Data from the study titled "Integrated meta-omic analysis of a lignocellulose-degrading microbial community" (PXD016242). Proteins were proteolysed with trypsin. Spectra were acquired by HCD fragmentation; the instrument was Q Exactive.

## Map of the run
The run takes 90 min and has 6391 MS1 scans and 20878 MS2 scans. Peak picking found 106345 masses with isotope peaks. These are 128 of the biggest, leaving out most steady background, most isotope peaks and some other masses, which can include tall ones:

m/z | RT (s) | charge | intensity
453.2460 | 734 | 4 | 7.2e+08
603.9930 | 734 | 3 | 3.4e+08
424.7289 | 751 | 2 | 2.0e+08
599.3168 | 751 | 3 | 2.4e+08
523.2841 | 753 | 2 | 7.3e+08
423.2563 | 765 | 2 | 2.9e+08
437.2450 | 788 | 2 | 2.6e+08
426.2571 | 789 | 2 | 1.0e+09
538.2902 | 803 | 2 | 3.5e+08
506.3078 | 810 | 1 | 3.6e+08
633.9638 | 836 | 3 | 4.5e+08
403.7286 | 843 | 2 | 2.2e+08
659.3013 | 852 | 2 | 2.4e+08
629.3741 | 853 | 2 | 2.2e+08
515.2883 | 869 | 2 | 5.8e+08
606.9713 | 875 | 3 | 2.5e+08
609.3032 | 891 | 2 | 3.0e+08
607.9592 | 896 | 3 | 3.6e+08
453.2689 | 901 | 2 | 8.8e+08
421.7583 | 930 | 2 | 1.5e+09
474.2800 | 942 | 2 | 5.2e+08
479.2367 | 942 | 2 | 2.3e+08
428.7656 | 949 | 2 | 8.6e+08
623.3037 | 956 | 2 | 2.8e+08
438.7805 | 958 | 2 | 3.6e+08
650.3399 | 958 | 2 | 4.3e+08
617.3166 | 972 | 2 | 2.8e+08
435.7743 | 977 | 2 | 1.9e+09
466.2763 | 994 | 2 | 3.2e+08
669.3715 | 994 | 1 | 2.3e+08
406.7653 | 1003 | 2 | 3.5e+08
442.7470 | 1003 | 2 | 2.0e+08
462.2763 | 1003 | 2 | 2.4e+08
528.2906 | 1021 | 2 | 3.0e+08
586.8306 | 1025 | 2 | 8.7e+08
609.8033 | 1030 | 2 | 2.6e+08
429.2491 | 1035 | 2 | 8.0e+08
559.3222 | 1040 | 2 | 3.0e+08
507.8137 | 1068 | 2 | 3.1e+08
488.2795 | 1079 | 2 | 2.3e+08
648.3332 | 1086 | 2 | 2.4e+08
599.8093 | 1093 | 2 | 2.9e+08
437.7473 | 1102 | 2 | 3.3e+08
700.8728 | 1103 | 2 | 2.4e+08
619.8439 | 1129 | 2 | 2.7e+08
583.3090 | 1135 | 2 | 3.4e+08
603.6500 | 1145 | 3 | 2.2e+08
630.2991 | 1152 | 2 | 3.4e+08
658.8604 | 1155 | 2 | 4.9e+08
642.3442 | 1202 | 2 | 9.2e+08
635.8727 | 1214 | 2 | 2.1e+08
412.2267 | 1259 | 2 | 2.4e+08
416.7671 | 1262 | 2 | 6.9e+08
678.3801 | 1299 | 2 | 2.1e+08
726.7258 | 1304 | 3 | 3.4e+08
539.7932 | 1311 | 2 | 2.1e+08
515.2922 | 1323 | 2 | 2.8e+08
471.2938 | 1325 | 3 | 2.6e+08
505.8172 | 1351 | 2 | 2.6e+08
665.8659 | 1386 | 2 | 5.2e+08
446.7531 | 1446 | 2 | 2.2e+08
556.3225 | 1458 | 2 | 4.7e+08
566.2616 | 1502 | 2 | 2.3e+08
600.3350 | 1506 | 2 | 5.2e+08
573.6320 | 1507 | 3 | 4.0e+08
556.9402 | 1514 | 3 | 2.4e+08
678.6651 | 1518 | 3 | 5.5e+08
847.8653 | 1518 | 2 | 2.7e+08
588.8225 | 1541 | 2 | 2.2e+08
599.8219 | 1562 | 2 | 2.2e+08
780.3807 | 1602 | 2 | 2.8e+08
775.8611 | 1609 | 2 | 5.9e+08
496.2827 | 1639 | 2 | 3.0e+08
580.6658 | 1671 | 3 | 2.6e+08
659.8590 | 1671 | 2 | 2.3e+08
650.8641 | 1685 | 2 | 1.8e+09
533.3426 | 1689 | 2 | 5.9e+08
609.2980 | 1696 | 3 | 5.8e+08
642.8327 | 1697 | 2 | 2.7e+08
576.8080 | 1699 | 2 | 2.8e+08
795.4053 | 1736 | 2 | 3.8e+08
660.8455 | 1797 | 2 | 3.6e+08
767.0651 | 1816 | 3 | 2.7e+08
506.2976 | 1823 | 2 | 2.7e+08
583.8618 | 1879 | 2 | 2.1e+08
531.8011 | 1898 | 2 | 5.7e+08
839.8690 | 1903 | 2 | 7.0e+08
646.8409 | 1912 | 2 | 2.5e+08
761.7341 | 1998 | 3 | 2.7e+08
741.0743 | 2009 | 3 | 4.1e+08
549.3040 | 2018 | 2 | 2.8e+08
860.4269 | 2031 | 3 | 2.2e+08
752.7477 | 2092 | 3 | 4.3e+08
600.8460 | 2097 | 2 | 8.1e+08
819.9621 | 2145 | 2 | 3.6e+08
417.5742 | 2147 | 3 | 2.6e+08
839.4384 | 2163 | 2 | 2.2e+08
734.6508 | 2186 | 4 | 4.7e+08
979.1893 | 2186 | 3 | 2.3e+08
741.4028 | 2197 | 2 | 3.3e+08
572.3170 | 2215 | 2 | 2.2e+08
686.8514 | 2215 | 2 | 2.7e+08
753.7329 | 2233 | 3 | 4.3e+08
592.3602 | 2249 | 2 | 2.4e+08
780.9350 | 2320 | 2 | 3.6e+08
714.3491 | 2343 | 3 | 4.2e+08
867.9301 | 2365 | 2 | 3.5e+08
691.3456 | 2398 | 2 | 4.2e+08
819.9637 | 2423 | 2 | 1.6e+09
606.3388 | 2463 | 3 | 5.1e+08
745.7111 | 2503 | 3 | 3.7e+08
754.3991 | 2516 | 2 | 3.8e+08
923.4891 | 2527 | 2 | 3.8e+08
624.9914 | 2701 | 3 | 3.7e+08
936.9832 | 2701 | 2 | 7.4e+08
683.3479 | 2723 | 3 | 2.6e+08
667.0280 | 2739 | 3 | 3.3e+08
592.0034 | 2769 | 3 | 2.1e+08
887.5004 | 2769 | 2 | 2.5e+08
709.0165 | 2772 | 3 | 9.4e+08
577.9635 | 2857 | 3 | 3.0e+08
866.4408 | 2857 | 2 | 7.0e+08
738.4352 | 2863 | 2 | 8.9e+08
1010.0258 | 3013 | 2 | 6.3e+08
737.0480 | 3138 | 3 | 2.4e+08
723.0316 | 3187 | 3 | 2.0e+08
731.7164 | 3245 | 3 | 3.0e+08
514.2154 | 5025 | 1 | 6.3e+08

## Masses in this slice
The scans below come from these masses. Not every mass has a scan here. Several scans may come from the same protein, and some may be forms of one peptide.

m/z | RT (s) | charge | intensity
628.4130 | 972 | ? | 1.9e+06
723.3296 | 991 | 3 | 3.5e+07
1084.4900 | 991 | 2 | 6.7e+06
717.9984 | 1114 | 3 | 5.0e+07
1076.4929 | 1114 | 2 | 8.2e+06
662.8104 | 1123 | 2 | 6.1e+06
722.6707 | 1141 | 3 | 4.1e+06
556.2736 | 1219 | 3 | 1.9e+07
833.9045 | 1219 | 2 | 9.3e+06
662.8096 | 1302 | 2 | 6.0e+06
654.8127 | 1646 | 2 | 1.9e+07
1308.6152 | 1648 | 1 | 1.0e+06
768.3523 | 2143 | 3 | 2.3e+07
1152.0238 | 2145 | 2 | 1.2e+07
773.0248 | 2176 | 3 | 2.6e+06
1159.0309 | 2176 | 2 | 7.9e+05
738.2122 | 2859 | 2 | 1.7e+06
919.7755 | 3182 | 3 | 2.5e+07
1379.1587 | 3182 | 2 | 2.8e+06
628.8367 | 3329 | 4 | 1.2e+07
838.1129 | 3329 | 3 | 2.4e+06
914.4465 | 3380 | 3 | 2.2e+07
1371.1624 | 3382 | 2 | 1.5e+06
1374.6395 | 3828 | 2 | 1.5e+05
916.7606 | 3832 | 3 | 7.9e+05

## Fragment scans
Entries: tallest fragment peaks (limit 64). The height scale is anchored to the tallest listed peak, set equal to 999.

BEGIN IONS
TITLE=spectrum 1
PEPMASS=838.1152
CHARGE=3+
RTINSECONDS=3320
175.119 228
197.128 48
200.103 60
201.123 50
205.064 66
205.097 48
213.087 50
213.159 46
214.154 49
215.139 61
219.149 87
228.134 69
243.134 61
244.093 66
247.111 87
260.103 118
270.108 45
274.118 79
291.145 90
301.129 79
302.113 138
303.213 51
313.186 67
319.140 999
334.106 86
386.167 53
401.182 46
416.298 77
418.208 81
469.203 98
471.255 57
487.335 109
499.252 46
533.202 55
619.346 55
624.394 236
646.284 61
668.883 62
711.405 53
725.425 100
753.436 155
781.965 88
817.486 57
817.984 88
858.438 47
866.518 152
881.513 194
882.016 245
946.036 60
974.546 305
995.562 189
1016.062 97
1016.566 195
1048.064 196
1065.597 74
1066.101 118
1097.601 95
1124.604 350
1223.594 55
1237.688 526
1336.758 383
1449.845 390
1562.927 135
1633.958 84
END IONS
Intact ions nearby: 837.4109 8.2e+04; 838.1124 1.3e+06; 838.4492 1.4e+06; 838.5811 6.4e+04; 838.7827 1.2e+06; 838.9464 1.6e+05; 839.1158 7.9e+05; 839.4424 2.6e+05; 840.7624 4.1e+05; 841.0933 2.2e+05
Assigned peaks: 175.119 (y1); 200.103 (int GAA); 205.064 (int M(ox)G); 205.097 (int GF); 213.159 (int LV); 215.139 (int LE-CO); 243.134 (int LE); 244.093 (int GEG); 247.111 (int VM(ox)); 291.145 (a3); 301.129 (b3-H2O); 302.113 (b3-NH3); 303.213 (y2); 313.186 (int GAAI); 319.140 (b3); 334.106 (int M(ox)GE); 401.182 (b4-NH3); 416.298 (y3); 418.208 (b4); 487.335 (y4); 619.346 (y10++); 624.394 (y5); 668.883 (y11++); 725.425 (y12++); 753.436 (y6); 781.965 (y13++); 817.486 (y14++); 817.984 (y14++ 13C); 866.518 (y7); 881.513 (y16++); 882.016 (y16++ 13C); 946.036 (y17++); 974.546 (y18++); 995.562 (y8); 1016.062 (y19-CH4SO++); 1016.566 (y19-CH4SO++ 13C); 1048.064 (y19++); 1065.597 (y20-CH4SO++); 1066.101 (y20-CH4SO++ 13C); 1097.601 (y20++); 1124.604 (y9); 1237.688 (y10); 1336.758 (y11); 1449.845 (y12); 1562.927 (y13); 1633.958 (y14)
Plausible peptides:
1. NGFVM(ox)GEGAAILVLEELEHALKR (confident)
From: 3-oxoacyl-[acyl-carrier-protein] synthase 2 (Cthe_0932, A3DDY7, Acetivibrio thermocellus)

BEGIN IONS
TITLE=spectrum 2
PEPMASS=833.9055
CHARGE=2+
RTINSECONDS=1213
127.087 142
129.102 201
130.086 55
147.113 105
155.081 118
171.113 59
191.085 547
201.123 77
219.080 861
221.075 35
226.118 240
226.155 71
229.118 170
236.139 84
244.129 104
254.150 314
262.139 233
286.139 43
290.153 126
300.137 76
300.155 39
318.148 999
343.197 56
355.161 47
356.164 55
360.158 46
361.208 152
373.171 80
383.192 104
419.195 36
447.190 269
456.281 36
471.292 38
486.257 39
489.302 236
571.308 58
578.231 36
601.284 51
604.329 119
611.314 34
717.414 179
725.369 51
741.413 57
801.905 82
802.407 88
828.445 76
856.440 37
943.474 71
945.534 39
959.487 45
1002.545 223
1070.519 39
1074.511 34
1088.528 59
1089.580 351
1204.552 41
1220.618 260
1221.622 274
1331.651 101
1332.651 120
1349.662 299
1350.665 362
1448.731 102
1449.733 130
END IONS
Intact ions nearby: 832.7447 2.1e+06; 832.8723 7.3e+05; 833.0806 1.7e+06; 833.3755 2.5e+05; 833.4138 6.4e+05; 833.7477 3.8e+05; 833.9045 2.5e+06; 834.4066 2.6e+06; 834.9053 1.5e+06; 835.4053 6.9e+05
Assigned peaks: 129.102 (y1-H2O); 130.086 (y1-NH3); 147.113 (y1); 155.081 (b2-CH4SO); 171.113 (int AV); 191.085 (a2); 201.123 (int VE-CO); 219.080 (b2); 229.118 (int VE); 244.129 (y2-H2O); 254.150 (b3-CH4SO); 262.139 (y2); 286.139 (int GLD); 290.153 (a3); 300.137 (b3-H2O); 300.155 (int AVE); 318.148 (b3); 343.197 (y3-H2O); 360.158 (int VEM); 361.208 (y3); 373.171 (int SGLD); 383.192 (b4-CH4SO); 419.195 (a4); 447.190 (b4); 456.281 (int LDKV); 471.292 (y4-H2O); 489.302 (y4); 578.231 (b5); 604.329 (y5); 717.414 (y6); 801.905 (precursor-CH4SO++); 802.407 (precursor-CH4SO++ 13C); 1002.545 (y9); 1089.580 (y10); 1220.618 (y11); 1221.622 (y11 13C); 1331.651 (y12-H2O); 1332.651 (y12-H2O 13C); 1349.662 (y12); 1350.665 (y12 13C); 1448.731 (y13); 1449.733 (y13 13C)
Plausible peptides:
1. M(ox)AVEMSGLDLDKVDK (confident)
From: 3-oxoacyl-[acyl-carrier-protein] synthase 2 (Cthe_0932, A3DDY7, Acetivibrio thermocellus)

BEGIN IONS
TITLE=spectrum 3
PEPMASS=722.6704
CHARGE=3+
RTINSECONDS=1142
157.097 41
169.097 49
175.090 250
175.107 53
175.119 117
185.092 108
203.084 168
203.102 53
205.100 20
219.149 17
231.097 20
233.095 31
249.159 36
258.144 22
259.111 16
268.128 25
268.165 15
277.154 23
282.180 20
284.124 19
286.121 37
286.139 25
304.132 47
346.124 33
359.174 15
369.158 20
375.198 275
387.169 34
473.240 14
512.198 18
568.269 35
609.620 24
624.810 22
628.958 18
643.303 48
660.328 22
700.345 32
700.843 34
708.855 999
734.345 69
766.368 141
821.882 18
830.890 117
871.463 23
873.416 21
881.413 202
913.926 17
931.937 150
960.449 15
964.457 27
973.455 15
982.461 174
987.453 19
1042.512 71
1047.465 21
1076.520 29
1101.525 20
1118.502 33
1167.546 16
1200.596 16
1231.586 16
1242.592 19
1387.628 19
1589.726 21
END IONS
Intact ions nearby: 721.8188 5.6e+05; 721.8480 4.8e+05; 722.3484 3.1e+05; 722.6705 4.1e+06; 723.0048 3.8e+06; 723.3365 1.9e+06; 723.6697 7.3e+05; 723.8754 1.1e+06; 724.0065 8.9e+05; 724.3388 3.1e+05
Assigned peaks: 169.097 (int PA); 175.090 (a2); 175.107 (int TT-CO); 175.119 (y1); 185.092 (int TT-H2O); 203.084 (b2); 203.102 (int TT); 205.100 (int MT-CO); 231.097 (int TE); 233.095 (int MT); 282.180 (int PAL); 284.124 (int DPA); 286.121 (b3-H2O); 304.132 (b3); 346.124 (int TED); 359.174 (int LAC(pam)); 375.198 (y3); 387.169 (b4-H2O); 568.269 (y9++); 624.810 (y10++); 660.328 (y11++); 700.345 (y12-NH3++); 700.843 (y12-NH3++ 13C); 708.855 (y12++); 734.345 (y6); 766.368 (y13++); 821.882 (y14-H2O++); 830.890 (y14++); 873.416 (y7-NH3); 881.413 (y15++); 973.455 (y17-H2O++); 982.461 (y17++); 1047.465 (y8-NH3); 1118.502 (y9-NH3); 1231.586 (y10-NH3)
Plausible peptides:
1. AMTTTEDPALAC(pam)RPFDAER (likely)
From: 3-oxoacyl-[acyl-carrier-protein] synthase 2 (Cthe_0932, A3DDY7, Acetivibrio thermocellus), if the peptide is right

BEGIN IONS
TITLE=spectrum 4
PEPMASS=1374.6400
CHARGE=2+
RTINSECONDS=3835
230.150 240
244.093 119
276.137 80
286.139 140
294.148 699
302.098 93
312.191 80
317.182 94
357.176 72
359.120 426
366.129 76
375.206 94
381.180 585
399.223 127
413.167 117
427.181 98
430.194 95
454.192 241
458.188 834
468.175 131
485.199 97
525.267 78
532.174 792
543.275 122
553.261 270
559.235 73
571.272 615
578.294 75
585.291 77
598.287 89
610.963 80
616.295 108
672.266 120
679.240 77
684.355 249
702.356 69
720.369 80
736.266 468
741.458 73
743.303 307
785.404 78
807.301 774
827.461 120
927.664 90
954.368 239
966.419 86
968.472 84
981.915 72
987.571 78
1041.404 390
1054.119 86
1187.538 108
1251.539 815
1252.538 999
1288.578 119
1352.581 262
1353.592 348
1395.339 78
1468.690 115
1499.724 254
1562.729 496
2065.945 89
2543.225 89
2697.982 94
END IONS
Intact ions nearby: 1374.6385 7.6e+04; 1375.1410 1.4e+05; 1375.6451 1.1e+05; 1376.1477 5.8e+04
Assigned peaks: 230.150 (y2-CH4SO); 244.093 (b3); 276.137 (y2-H2O); 286.139 (int ADV); 294.148 (y2); 302.098 (int DAD); 312.191 (int PIT); 317.182 (y3-CH4SO); 359.120 (b4); 381.180 (y3); 399.223 (int ADVI); 430.194 (a5); 458.188 (b5); 468.175 (y4-CH4SO); 532.174 (y4); 543.275 (a6); 553.261 (b6-H2O); 571.272 (b6); 672.266 (y6-CH4SO); 679.240 (y5); 684.355 (b7); 736.266 (y6); 743.303 (y7-CH4SO); 785.404 (b8); 807.301 (y7); 954.368 (y8); 968.472 (b11-H2O); 1041.404 (y9); 1187.538 (y11-CH4SO); 1251.539 (y11); 1252.538 (y11 13C); 1352.581 (y12); 1353.592 (y12 13C); 1562.729 (y14)
Plausible peptides:
1. GDADVIITGGSEAPITPLSFAGFC(triox)SM(ox)K (probable)
From: 3-oxoacyl-[acyl-carrier-protein] synthase 2 (Cthe_0932, A3DDY7, Acetivibrio thermocellus)

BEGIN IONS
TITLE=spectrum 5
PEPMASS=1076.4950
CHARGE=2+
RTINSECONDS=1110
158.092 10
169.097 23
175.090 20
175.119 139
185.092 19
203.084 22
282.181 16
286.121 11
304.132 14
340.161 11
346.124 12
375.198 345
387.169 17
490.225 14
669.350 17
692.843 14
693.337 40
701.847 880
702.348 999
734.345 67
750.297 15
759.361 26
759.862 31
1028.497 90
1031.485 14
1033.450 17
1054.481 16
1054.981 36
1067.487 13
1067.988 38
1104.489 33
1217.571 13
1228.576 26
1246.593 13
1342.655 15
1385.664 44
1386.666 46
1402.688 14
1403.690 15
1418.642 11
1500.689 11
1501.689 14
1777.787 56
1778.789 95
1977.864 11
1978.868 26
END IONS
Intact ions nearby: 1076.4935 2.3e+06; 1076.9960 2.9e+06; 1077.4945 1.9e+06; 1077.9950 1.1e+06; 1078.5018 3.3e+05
Assigned peaks: 158.092 (y1-NH3); 169.097 (int PA); 175.090 (a2); 175.119 (y1); 203.084 (b2); 282.181 (int PAL); 286.121 (b3-H2O); 304.132 (b3); 346.124 (int TED); 375.198 (y3); 387.169 (b4-H2O); 490.225 (y4); 669.350 (int PALAC(cam)R); 692.843 (y12-H2O++); 693.337 (y12-NH3++); 701.847 (y12++); 702.348 (y12++ 13C); 734.345 (y6); 750.297 (b7); 759.361 (y13++); 759.862 (y13++ 13C); 1033.450 (y8-NH3); 1067.487 (precursor-H2O++); 1067.988 (precursor-NH3++); 1104.489 (y9-NH3); 1217.571 (y10-NH3); 1385.664 (y12-NH3); 1386.666 (y12-NH3 13C); 1402.688 (y12); 1403.690 (y12 13C); 1418.642 (b13); 1500.689 (y13-NH3); 1501.689 (y13-NH3 13C); 1777.787 (b16); 1778.789 (b16 13C); 1977.864 (b18)
Plausible peptides:
1. AMTTTEDPALAC(cam)RPFDAER (confident)
From: 3-oxoacyl-[acyl-carrier-protein] synthase 2 (Cthe_0932, A3DDY7, Acetivibrio thermocellus)

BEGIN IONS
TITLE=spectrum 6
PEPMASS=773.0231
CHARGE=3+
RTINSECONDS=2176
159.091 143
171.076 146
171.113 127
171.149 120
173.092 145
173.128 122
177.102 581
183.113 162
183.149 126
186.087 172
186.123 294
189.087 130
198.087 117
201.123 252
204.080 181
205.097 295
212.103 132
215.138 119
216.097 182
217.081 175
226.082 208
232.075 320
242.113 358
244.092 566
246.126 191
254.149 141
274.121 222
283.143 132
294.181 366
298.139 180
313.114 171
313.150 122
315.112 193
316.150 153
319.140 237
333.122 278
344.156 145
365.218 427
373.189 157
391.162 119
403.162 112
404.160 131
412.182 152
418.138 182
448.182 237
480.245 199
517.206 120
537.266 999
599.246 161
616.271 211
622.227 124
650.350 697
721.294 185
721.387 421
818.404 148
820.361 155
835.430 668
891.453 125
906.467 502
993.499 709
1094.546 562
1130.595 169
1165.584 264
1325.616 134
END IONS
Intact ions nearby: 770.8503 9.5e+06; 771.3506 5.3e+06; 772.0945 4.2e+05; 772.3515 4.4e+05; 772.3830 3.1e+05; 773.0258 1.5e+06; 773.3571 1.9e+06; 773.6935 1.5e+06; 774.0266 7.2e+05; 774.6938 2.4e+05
Assigned peaks: 171.076 (int TS-H2O); 171.113 (int IG); 173.092 (int TA); 173.128 (int VT-CO); 177.102 (a2); 183.113 (y3++); 186.087 (int AN); 189.087 (int TS); 201.123 (int VT); 204.080 (int AC(cam)-CO); 205.097 (b2); 216.097 (int NE-CO); 226.082 (int NE-H2O); 232.075 (int AC(cam)); 244.092 (int NE); 246.126 (int C(pam)V-CO); 274.121 (int C(pam)V); 294.181 (y2); 315.112 (int TAC(cam)-H2O); 319.140 (b3); 333.122 (int TAC(cam)); 344.156 (int SANA); 365.218 (y3); 373.189 (int C(pam)VV); 391.162 (int FNE); 403.162 (int EC(pam)V); 404.160 (int TAC(cam)A); 418.138 (int NEC(pam)); 448.182 (b4); 480.245 (y4); 517.206 (int NEC(pam)V); 537.266 (y5); 622.227 (b5); 650.350 (y6); 721.294 (b6); 721.387 (y7); 818.404 (y8-NH3); 820.361 (b7); 835.430 (y8); 906.467 (y9); 993.499 (y10); 1094.546 (y11); 1165.584 (y12); 1325.616 (y13)
Plausible peptides:
1. GFNEC(pam)VVTAC(cam)ATSANAIGDAFK (probable)
From: 3-oxoacyl-[acyl-carrier-protein] synthase 2 (Cthe_0932, A3DDY7, Acetivibrio thermocellus)

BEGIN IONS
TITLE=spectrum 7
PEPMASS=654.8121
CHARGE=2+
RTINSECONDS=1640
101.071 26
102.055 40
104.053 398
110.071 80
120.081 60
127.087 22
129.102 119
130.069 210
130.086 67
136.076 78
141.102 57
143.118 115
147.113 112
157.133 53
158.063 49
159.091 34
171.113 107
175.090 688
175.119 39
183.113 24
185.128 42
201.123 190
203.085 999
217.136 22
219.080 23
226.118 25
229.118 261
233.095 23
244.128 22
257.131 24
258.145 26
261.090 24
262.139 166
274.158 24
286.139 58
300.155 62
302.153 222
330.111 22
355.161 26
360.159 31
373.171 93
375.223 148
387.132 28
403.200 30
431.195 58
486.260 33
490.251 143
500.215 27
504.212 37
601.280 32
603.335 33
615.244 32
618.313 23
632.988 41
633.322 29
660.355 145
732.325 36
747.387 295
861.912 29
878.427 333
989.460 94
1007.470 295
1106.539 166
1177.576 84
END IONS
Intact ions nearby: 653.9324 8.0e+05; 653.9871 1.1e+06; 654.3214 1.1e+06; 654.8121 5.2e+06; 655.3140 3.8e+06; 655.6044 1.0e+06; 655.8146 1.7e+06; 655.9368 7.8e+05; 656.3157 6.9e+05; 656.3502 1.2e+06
Assigned peaks: 102.055 (E immonium); 104.053 (M immonium); 129.102 (y1-H2O); 130.086 (y1-NH3); 143.118 (int AV-CO); 147.113 (y1); 171.113 (int AV); 175.090 (a2); 201.123 (int VE-CO); 203.085 (b2); 219.080 (int MS); 229.118 (int VE); 233.095 (int EM-CO); 244.128 (y2-H2O); 258.145 (int SGL); 261.090 (int EM); 262.139 (y2); 274.158 (a3); 286.139 (int GLD); 300.155 (int AVE); 302.153 (b3); 360.159 (int VEM); 373.171 (int SGLD); 375.223 (y3); 403.200 (a4); 431.195 (b4); 490.251 (y4); 603.335 (y5); 660.355 (y6); 747.387 (y7); 878.427 (y8); 989.460 (y9-H2O); 1007.470 (y9); 1106.539 (y10); 1177.576 (y11)
Plausible peptides:
1. MAVEMSGLDLDK (confident)
From: 3-oxoacyl-[acyl-carrier-protein] synthase 2 (Cthe_0932, A3DDY7, Acetivibrio thermocellus)

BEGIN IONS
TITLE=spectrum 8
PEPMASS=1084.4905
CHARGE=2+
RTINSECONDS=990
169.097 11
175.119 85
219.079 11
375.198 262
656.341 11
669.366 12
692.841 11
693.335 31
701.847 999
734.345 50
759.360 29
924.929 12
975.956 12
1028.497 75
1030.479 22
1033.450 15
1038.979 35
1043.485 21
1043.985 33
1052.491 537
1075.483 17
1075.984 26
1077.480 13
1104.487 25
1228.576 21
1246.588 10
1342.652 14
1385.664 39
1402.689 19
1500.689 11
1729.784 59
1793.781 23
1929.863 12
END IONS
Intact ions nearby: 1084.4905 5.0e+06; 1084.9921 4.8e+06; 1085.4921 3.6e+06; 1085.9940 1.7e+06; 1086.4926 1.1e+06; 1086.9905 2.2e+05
Relative to scan 5, the neutral mass is about 15.99 Da heavier. The peaks in common include that scan's y1, y3, y6, y12, y12++ and y13++. Moved by the same mass: scan 5's b2 to 219.079, b16 to 1793.781.
Assigned peaks: 169.097 (int PA); 175.119 (y1); 219.079 (b2); 375.198 (y3); 692.841 (y12-H2O++); 693.335 (y12-NH3++); 701.847 (y12++); 734.345 (y6); 759.360 (y13++); 924.929 (y16++); 1033.450 (y8-NH3); 1052.491 (precursor-CH4SO++); 1075.483 (precursor-H2O++); 1075.984 (precursor-NH3++); 1104.487 (y9-NH3); 1385.664 (y12-NH3); 1402.689 (y12); 1500.689 (y13-NH3); 1729.784 (y15-H2O); 1793.781 (b16); 1929.863 (b18-CH4SO)
Plausible peptides:
1. AM(ox)TTTEDPALAC(cam)RPFDAER (probable)
From: 3-oxoacyl-[acyl-carrier-protein] synthase 2 (Cthe_0932, A3DDY7, Acetivibrio thermocellus)

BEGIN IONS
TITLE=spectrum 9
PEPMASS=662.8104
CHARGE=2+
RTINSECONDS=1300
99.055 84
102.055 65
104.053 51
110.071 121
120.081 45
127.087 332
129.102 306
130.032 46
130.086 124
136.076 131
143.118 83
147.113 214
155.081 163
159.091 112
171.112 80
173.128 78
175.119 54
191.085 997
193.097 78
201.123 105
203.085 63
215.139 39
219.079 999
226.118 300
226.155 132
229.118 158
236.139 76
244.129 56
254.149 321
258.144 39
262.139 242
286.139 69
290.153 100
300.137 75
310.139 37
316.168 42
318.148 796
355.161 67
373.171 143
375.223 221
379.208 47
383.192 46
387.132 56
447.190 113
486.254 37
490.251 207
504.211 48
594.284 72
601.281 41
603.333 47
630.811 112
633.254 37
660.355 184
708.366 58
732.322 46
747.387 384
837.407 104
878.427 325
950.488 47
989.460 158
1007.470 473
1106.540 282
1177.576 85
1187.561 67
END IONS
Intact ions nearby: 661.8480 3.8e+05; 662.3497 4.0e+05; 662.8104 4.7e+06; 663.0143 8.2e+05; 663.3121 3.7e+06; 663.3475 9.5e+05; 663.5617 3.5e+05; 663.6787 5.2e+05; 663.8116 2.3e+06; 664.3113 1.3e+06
Relative to scan 7, this peptide measures about 16.00 Da heavier. Recurring here: that scan's y4, y5, y6, y7, y8, y9, y10 and y11. Moved by the same mass: that scan's b2 to 219.079, b3 to 318.148, b4 to 447.190.
Assigned peaks: 102.055 (E immonium); 104.053 (M immonium); 129.102 (y1-H2O); 130.086 (y1-NH3); 147.113 (y1); 155.081 (b2-CH4SO); 191.085 (a2); 201.123 (int VE-CO); 219.079 (b2); 229.118 (int VE); 244.129 (y2-H2O); 254.149 (b3-CH4SO); 258.144 (int SGL); 262.139 (y2); 286.139 (int GLD); 290.153 (a3); 300.137 (b3-H2O); 318.148 (b3); 373.171 (int SGLD); 375.223 (y3); 383.192 (b4-CH4SO); 447.190 (b4); 490.251 (y4); 603.333 (y5); 630.811 (precursor-CH4SO++); 660.355 (y6); 747.387 (y7); 878.427 (y8); 989.460 (y9-H2O); 1007.470 (y9); 1106.540 (y10); 1177.576 (y11)
Plausible peptides:
1. M(ox)AVEMSGLDLDK (confident)
From: 3-oxoacyl-[acyl-carrier-protein] synthase 2 (Cthe_0932, A3DDY7, Acetivibrio thermocellus)
Further peaks fit a co-eluting peptide: GLGHTGGTIDKLESIEGFR (3+), giving 171.112 (b2); 175.119 (y1); 379.208 (y3); 708.366 (y6); 837.407 (y7); 950.488 (y8)

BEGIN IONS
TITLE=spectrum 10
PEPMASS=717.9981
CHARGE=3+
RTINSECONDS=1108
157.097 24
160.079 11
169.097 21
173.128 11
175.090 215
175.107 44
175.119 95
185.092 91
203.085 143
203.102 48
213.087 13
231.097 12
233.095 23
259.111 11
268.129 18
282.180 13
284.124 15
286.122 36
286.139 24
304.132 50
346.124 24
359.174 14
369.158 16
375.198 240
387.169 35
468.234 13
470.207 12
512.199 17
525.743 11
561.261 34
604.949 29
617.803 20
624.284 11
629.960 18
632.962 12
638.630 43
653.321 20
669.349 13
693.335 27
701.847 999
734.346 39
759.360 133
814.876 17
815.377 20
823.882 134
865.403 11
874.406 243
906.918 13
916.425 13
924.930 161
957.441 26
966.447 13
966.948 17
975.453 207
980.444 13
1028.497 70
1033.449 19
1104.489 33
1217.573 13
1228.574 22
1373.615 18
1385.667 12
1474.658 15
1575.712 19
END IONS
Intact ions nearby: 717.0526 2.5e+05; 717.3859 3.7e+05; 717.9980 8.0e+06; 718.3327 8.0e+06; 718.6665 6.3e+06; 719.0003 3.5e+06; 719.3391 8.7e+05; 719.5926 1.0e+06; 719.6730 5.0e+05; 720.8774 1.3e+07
Same neutral mass as scan 5, in a different charge state and at about the same time. The peaks in common include scan 5's b2, b3, y1, y3, y6, y12++ and y13++.
Assigned peaks: 169.097 (int PA); 175.090 (a2); 175.107 (int TT-CO); 175.119 (y1); 185.092 (int DP-CO); 203.085 (b2); 203.102 (int TT); 213.087 (int DP); 231.097 (int TE); 233.095 (int MT); 282.180 (int PAL); 284.124 (int DPA); 286.122 (b3-H2O); 304.132 (b3); 346.124 (int TED); 375.198 (y3); 387.169 (b4-H2O); 525.743 (y8++); 561.261 (y9++); 617.803 (y10++); 653.321 (y11++); 669.349 (int PALAC(cam)R); 693.335 (y12-NH3++); 701.847 (y12++); 734.346 (y6); 759.360 (y13++); 814.876 (y14-H2O++); 815.377 (y14-NH3++); 823.882 (y14++); 865.403 (y15-H2O++); 874.406 (y15++); 916.425 (y16-NH3++); 966.447 (y17-H2O++); 966.948 (y17-NH3++); 975.453 (y17++); 1033.449 (y8-NH3); 1104.489 (y9-NH3); 1217.573 (y10-NH3); 1385.667 (y12-NH3)
Plausible peptides:
1. AMTTTEDPALAC(cam)RPFDAER (confident)
From: 3-oxoacyl-[acyl-carrier-protein] synthase 2 (Cthe_0932, A3DDY7, Acetivibrio thermocellus)

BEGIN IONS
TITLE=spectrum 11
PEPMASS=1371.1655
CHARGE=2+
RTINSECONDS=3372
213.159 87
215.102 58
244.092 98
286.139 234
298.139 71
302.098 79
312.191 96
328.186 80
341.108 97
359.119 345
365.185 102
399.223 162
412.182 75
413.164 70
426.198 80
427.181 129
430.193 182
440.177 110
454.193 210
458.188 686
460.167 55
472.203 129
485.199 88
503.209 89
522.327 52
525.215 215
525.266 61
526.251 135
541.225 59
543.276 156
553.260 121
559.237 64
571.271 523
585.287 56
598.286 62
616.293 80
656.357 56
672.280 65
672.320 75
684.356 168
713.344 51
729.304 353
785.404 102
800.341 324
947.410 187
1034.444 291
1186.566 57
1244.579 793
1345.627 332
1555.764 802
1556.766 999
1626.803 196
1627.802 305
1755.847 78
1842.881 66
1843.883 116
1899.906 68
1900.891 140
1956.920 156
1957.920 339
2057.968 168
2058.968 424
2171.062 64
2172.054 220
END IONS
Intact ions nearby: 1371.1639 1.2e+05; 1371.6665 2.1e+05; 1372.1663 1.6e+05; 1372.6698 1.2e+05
Against scan 4, this peptide measures about 6.95 Da lighter. Shared peaks include scan 4's b3, b4, b5, b6, b7 and b8. Shifted by that mass: scan 4's y4 to 525.215, y5 to 672.280, y6 to 729.304, y7 to 800.341, y8 to 947.410.
Assigned peaks: 213.159 (int VI); 215.102 (int DV); 244.092 (b3); 286.139 (int ADV); 298.139 (int EAP); 302.098 (int DAD); 312.191 (int PIT); 328.186 (int DVI); 341.108 (b4-H2O); 359.119 (b4); 365.185 (y3); 399.223 (int ADVI); 430.193 (a5); 440.177 (b5-H2O); 458.188 (b5); 522.327 (int PITPL); 525.215 (y4); 543.276 (a6); 553.260 (b6-H2O); 571.271 (b6); 656.357 (a7); 672.280 (y5); 684.356 (b7); 729.304 (y6); 785.404 (b8); 800.341 (y7); 947.410 (y8); 1034.444 (y9); 1186.566 (b13); 1244.579 (y11); 1345.627 (y12); 1555.764 (y14); 1556.766 (y14 13C); 1626.803 (y15); 1627.802 (y15 13C); 1755.847 (y16); 1842.881 (y17); 1843.883 (y17 13C); 1899.906 (y18); 1956.920 (y19); 1957.920 (y19 13C); 2057.968 (y20); 2171.062 (y21)
Plausible peptides:
1. GDADVIITGGSEAPITPLSFAGFC(cam)SMK (confident)
From: 3-oxoacyl-[acyl-carrier-protein] synthase 2 (Cthe_0932, A3DDY7, Acetivibrio thermocellus)

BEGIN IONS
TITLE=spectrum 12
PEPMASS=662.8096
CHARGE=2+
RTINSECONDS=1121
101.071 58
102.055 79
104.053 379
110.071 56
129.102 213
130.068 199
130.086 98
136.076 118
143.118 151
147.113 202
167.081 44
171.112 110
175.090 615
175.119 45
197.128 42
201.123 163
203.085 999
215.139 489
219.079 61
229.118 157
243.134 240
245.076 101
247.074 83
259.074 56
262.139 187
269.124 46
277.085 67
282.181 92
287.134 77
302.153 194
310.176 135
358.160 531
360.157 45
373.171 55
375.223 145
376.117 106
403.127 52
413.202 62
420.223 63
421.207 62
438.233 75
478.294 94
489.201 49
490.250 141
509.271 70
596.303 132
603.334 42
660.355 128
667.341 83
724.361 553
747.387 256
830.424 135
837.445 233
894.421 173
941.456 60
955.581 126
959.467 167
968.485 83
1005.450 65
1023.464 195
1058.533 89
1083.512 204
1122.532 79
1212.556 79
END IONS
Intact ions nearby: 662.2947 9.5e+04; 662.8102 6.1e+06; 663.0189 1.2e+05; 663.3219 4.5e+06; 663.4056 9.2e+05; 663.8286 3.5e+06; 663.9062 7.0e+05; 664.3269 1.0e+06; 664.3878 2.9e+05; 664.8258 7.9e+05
Same precursor as scan 9, but 3 min earlier. A modification may sit on another residue here, which would move the fragments between the two sites. The peaks in common include that scan's y1, y2, y3, y4, y5, y6 and y7.
Assigned peaks: 102.055 (E immonium); 104.053 (M immonium); 129.102 (y1-H2O); 130.086 (y1-NH3); 147.113 (y1); 175.090 (a2); 203.085 (b2); 262.139 (y2); 302.153 (b3); 373.171 (int SGLD); 375.223 (y3); 490.250 (y4); 603.334 (y5); 660.355 (y6); 747.387 (y7); 830.424 (y8-CH4SO); 894.421 (y8); 959.467 (y9-CH4SO); 1005.450 (y9-H2O); 1023.464 (y9); 1058.533 (y10-CH4SO); 1122.532 (y10)
Plausible peptides:
1. MAVEM(ox)SGLDLDK (confident)
From: 3-oxoacyl-[acyl-carrier-protein] synthase 2 (Cthe_0932, A3DDY7, Acetivibrio thermocellus)

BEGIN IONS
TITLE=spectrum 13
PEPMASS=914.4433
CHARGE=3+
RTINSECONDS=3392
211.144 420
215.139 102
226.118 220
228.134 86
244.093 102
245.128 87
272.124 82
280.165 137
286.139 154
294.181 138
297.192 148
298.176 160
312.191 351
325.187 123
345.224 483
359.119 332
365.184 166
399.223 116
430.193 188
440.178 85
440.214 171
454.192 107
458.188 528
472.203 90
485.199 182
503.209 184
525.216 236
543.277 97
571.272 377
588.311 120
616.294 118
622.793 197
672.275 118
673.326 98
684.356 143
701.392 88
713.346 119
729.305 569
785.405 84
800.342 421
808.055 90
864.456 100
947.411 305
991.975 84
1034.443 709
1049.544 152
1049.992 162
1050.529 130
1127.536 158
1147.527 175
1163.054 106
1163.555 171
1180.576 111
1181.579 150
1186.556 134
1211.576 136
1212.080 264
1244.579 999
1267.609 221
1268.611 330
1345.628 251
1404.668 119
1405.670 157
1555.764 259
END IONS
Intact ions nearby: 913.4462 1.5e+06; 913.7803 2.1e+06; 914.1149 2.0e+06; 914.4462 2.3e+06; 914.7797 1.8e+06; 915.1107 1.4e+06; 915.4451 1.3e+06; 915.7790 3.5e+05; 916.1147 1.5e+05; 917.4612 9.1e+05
Same neutral mass as scan 11, at another charge and at about the same time. Recurring here: scan 11's y4, y6, y7, y8, y9, y11, y12 and y14.
Assigned peaks: 211.144 (int PI); 215.139 (int IT); 244.093 (b3); 280.165 (int PLS-H2O); 286.139 (int ADV); 294.181 (int PIT-H2O); 298.176 (int PLS); 312.191 (int PIT); 359.119 (b4); 365.184 (y3); 399.223 (int ADVI); 430.193 (a5); 440.178 (b5-H2O); 458.188 (b5); 525.216 (y4); 543.277 (a6); 571.272 (b6); 622.793 (y11++); 684.356 (b7); 729.305 (y6); 785.405 (b8); 800.342 (y7); 947.411 (y8); 1034.443 (y9); 1147.527 (y10); 1186.556 (b13); 1244.579 (y11); 1345.628 (y12); 1555.764 (y14)
Plausible peptides:
1. GDADVIITGGSEAPITPLSFAGFC(cam)SMK (confident)
From: 3-oxoacyl-[acyl-carrier-protein] synthase 2 (Cthe_0932, A3DDY7, Acetivibrio thermocellus)

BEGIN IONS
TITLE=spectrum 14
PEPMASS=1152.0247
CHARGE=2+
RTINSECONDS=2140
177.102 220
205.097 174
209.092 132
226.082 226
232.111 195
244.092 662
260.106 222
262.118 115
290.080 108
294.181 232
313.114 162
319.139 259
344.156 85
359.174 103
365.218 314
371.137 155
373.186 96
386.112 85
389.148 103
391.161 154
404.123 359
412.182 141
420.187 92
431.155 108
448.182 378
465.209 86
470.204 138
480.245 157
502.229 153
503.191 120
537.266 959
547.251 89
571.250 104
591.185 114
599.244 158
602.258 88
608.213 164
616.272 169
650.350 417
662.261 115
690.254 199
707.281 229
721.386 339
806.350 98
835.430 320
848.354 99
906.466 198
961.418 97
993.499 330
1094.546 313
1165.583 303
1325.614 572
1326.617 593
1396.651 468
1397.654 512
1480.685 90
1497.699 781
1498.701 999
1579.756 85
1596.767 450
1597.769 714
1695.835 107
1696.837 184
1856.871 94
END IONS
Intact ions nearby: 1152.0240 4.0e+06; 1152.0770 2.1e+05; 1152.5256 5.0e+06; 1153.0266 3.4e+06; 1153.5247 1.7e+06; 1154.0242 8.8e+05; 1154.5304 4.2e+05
Against scan 6, the neutral mass is about 14.01 Da lighter. Recurring here: that scan's y6, y7, y8, y9, y10, y11, y12 and y13. Shifted by that mass: that scan's b5 to 608.213, b6 to 707.281, b7 to 806.350.
Assigned peaks: 177.102 (a2); 205.097 (b2); 226.082 (int NE-H2O); 232.111 (int C(cam)V-CO); 244.092 (int NE); 260.106 (int C(cam)V); 262.118 (int FN); 290.080 (int EC(cam)); 294.181 (y2); 319.139 (b3); 344.156 (int SANA); 359.174 (int C(cam)VV); 365.218 (y3); 371.137 (int EC(cam)V-H2O); 386.112 (int NEC(cam)-H2O); 389.148 (int EC(cam)V); 391.161 (int FNE); 404.123 (int NEC(cam)); 420.187 (a4); 431.155 (b4-NH3); 448.182 (b4); 480.245 (y4); 503.191 (int NEC(cam)V); 537.266 (y5); 591.185 (b5-NH3); 608.213 (b5); 650.350 (y6); 690.254 (b6-NH3); 707.281 (b6); 721.386 (y7); 806.350 (b7); 835.430 (y8); 906.466 (y9); 993.499 (y10); 1094.546 (y11); 1165.583 (y12); 1325.614 (y13); 1326.617 (y13 13C); 1396.651 (y14); 1397.654 (y14 13C); 1497.699 (y15); 1498.701 (y15 13C); 1596.767 (y16); 1597.769 (y16 13C); 1695.835 (y17); 1696.837 (y17 13C)
Plausible peptides:
1. GFNEC(cam)VVTAC(cam)ATSANAIGDAFK (confident)
From: 3-oxoacyl-[acyl-carrier-protein] synthase 2 (Cthe_0932, A3DDY7, Acetivibrio thermocellus)

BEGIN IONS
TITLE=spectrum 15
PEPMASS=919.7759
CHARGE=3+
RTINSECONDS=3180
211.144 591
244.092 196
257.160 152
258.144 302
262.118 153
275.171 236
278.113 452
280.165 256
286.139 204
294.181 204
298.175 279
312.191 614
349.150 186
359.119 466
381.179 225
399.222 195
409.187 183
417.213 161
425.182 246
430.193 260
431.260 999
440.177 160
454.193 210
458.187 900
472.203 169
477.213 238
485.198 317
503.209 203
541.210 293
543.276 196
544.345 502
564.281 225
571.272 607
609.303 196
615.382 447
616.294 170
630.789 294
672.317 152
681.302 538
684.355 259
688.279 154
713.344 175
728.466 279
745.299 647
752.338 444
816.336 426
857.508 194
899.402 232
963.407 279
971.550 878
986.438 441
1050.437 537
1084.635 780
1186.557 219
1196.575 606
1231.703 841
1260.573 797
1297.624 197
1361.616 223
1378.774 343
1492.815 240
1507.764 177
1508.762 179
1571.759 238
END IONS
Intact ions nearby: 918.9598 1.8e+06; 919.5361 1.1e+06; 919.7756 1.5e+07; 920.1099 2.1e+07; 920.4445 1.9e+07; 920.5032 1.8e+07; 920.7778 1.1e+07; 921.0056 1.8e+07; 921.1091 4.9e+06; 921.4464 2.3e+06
Against scan 4, this peptide measures about 9.04 Da heavier. Recurring here: scan 4's b3, b4, b5, b6, b7 and y3. Shifted by that mass: scan 4's y4 to 541.210, y5 to 688.279, y6 to 745.299, y7 to 816.336, y8 to 963.407.
Assigned peaks: 244.092 (b3); 280.165 (int PLS-H2O); 286.139 (int ADV); 294.181 (int PIT-H2O); 298.175 (int PLS); 312.191 (int PIT); 359.119 (b4); 381.179 (y3); 399.222 (int ADVI); 430.193 (a5); 440.177 (b5-H2O); 458.187 (b5); 477.213 (y4-CH4SO); 541.210 (y4); 543.276 (a6); 571.272 (b6); 630.789 (y11++); 681.302 (y6-CH4SO); 684.355 (b7); 688.279 (y5); 745.299 (y6); 752.338 (y7-CH4SO); 816.336 (y7); 899.402 (y8-CH4SO); 963.407 (y8); 986.438 (y9-CH4SO); 1050.437 (y9); 1186.557 (b13); 1196.575 (y11-CH4SO); 1260.573 (y11); 1297.624 (y12-CH4SO); 1361.616 (y12); 1507.764 (y14-CH4SO); 1508.762 (y14-CH4SO 13C); 1571.759 (y14)
Plausible peptides:
1. GDADVIITGGSEAPITPLSFAGFC(cam)SM(ox)K (confident)
From: 3-oxoacyl-[acyl-carrier-protein] synthase 2 (Cthe_0932, A3DDY7, Acetivibrio thermocellus)

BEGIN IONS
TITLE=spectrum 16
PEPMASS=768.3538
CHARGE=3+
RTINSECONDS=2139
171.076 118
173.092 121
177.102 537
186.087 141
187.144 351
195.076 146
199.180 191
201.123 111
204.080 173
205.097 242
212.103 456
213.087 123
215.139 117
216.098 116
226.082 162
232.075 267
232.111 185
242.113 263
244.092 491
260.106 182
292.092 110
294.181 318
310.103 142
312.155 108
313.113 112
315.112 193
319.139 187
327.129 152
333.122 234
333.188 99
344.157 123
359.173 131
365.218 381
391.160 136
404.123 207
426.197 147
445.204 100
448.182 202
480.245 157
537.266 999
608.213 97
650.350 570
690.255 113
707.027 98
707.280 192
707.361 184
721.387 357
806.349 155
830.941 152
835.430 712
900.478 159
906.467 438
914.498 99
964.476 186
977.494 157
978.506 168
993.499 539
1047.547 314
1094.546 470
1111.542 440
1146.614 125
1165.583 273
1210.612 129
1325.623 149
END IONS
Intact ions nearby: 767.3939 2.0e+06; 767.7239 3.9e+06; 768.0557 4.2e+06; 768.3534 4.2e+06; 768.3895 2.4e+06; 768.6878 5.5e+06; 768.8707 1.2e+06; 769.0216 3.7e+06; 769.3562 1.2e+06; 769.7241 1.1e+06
Same neutral mass as scan 14, in a different charge state and at about the same time. The peaks in common include that scan's y6, y7, y8, y9, y10, y11, y12 and y13.
Assigned peaks: 173.092 (int TA); 177.102 (a2); 186.087 (int AN); 201.123 (int VT); 204.080 (int AC(cam)-CO); 205.097 (b2); 216.098 (int NE-CO); 226.082 (int NE-H2O); 232.075 (int AC(cam)); 232.111 (y4-NH3++); 244.092 (int NE); 260.106 (int C(cam)V); 294.181 (y2); 315.112 (int TAC(cam)-H2O); 319.139 (b3); 333.122 (int TAC(cam)); 344.157 (int SANA); 359.173 (int C(cam)VV); 365.218 (y3); 391.160 (int FNE); 404.123 (int NEC(cam)); 448.182 (b4); 480.245 (y4); 537.266 (y5); 608.213 (b5); 650.350 (y6); 690.255 (b6-NH3); 707.280 (b6); 721.387 (y7); 806.349 (b7); 835.430 (y8); 906.467 (y9); 993.499 (y10); 1094.546 (y11); 1165.583 (y12); 1325.623 (y13)
Plausible peptides:
1. GFNEC(cam)VVTAC(cam)ATSANAIGDAFK (confident)
From: 3-oxoacyl-[acyl-carrier-protein] synthase 2 (Cthe_0932, A3DDY7, Acetivibrio thermocellus)

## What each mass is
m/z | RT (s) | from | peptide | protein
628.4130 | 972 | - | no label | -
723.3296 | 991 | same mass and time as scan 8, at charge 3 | AM(ox)TTTEDPALAC(cam)RPFDAER | 3-oxoacyl-[acyl-carrier-protein] synthase 2 (A3DDY7)
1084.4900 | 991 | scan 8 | AM(ox)TTTEDPALAC(cam)RPFDAER | 3-oxoacyl-[acyl-carrier-protein] synthase 2 (A3DDY7)
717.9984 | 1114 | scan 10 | AMTTTEDPALAC(cam)RPFDAER | 3-oxoacyl-[acyl-carrier-protein] synthase 2 (A3DDY7)
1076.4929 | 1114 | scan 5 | AMTTTEDPALAC(cam)RPFDAER | 3-oxoacyl-[acyl-carrier-protein] synthase 2 (A3DDY7)
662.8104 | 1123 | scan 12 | MAVEM(ox)SGLDLDK | 3-oxoacyl-[acyl-carrier-protein] synthase 2 (A3DDY7)
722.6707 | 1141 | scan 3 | AMTTTEDPALAC(pam)RPFDAER (uncertain) | 3-oxoacyl-[acyl-carrier-protein] synthase 2 (A3DDY7), if the peptide is right
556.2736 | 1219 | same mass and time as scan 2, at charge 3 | M(ox)AVEMSGLDLDKVDK | 3-oxoacyl-[acyl-carrier-protein] synthase 2 (A3DDY7)
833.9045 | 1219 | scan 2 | M(ox)AVEMSGLDLDKVDK | 3-oxoacyl-[acyl-carrier-protein] synthase 2 (A3DDY7)
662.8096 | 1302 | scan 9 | M(ox)AVEMSGLDLDK | 3-oxoacyl-[acyl-carrier-protein] synthase 2 (A3DDY7)
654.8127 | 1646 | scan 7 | MAVEMSGLDLDK | 3-oxoacyl-[acyl-carrier-protein] synthase 2 (A3DDY7)
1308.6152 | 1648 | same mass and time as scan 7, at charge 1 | MAVEMSGLDLDK | 3-oxoacyl-[acyl-carrier-protein] synthase 2 (A3DDY7)
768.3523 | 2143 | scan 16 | GFNEC(cam)VVTAC(cam)ATSANAIGDAFK | 3-oxoacyl-[acyl-carrier-protein] synthase 2 (A3DDY7)
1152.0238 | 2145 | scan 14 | GFNEC(cam)VVTAC(cam)ATSANAIGDAFK | 3-oxoacyl-[acyl-carrier-protein] synthase 2 (A3DDY7)
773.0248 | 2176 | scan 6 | GFNEC(pam)VVTAC(cam)ATSANAIGDAFK | 3-oxoacyl-[acyl-carrier-protein] synthase 2 (A3DDY7)
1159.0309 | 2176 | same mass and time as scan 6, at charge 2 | GFNEC(pam)VVTAC(cam)ATSANAIGDAFK | 3-oxoacyl-[acyl-carrier-protein] synthase 2 (A3DDY7)
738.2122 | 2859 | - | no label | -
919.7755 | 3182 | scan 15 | GDADVIITGGSEAPITPLSFAGFC(cam)SM(ox)K | 3-oxoacyl-[acyl-carrier-protein] synthase 2 (A3DDY7)
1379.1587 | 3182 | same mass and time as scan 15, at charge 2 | GDADVIITGGSEAPITPLSFAGFC(cam)SM(ox)K | 3-oxoacyl-[acyl-carrier-protein] synthase 2 (A3DDY7)
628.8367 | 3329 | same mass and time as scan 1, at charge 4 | NGFVM(ox)GEGAAILVLEELEHALKR | 3-oxoacyl-[acyl-carrier-protein] synthase 2 (A3DDY7)
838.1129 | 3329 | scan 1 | NGFVM(ox)GEGAAILVLEELEHALKR | 3-oxoacyl-[acyl-carrier-protein] synthase 2 (A3DDY7)
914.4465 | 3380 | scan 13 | GDADVIITGGSEAPITPLSFAGFC(cam)SMK | 3-oxoacyl-[acyl-carrier-protein] synthase 2 (A3DDY7)
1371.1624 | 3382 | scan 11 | GDADVIITGGSEAPITPLSFAGFC(cam)SMK | 3-oxoacyl-[acyl-carrier-protein] synthase 2 (A3DDY7)
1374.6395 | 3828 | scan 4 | GDADVIITGGSEAPITPLSFAGFC(triox)SM(ox)K | 3-oxoacyl-[acyl-carrier-protein] synthase 2 (A3DDY7)
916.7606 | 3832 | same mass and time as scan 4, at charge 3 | GDADVIITGGSEAPITPLSFAGFC(triox)SM(ox)K | 3-oxoacyl-[acyl-carrier-protein] synthase 2 (A3DDY7)

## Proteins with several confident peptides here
- Scans 1, 2, 4, 5, 6, 7, 8, 9, 10, 11, 12, 13, 14, 15 and 16: 6 peptides of 3-oxoacyl-[acyl-carrier-protein] synthase 2 (Cthe_0932, A3DDY7, Acetivibrio thermocellus). These scans cover residues 83-97, 154-175 and 180-248 of its 411 residues. Scan 3 may belong here too.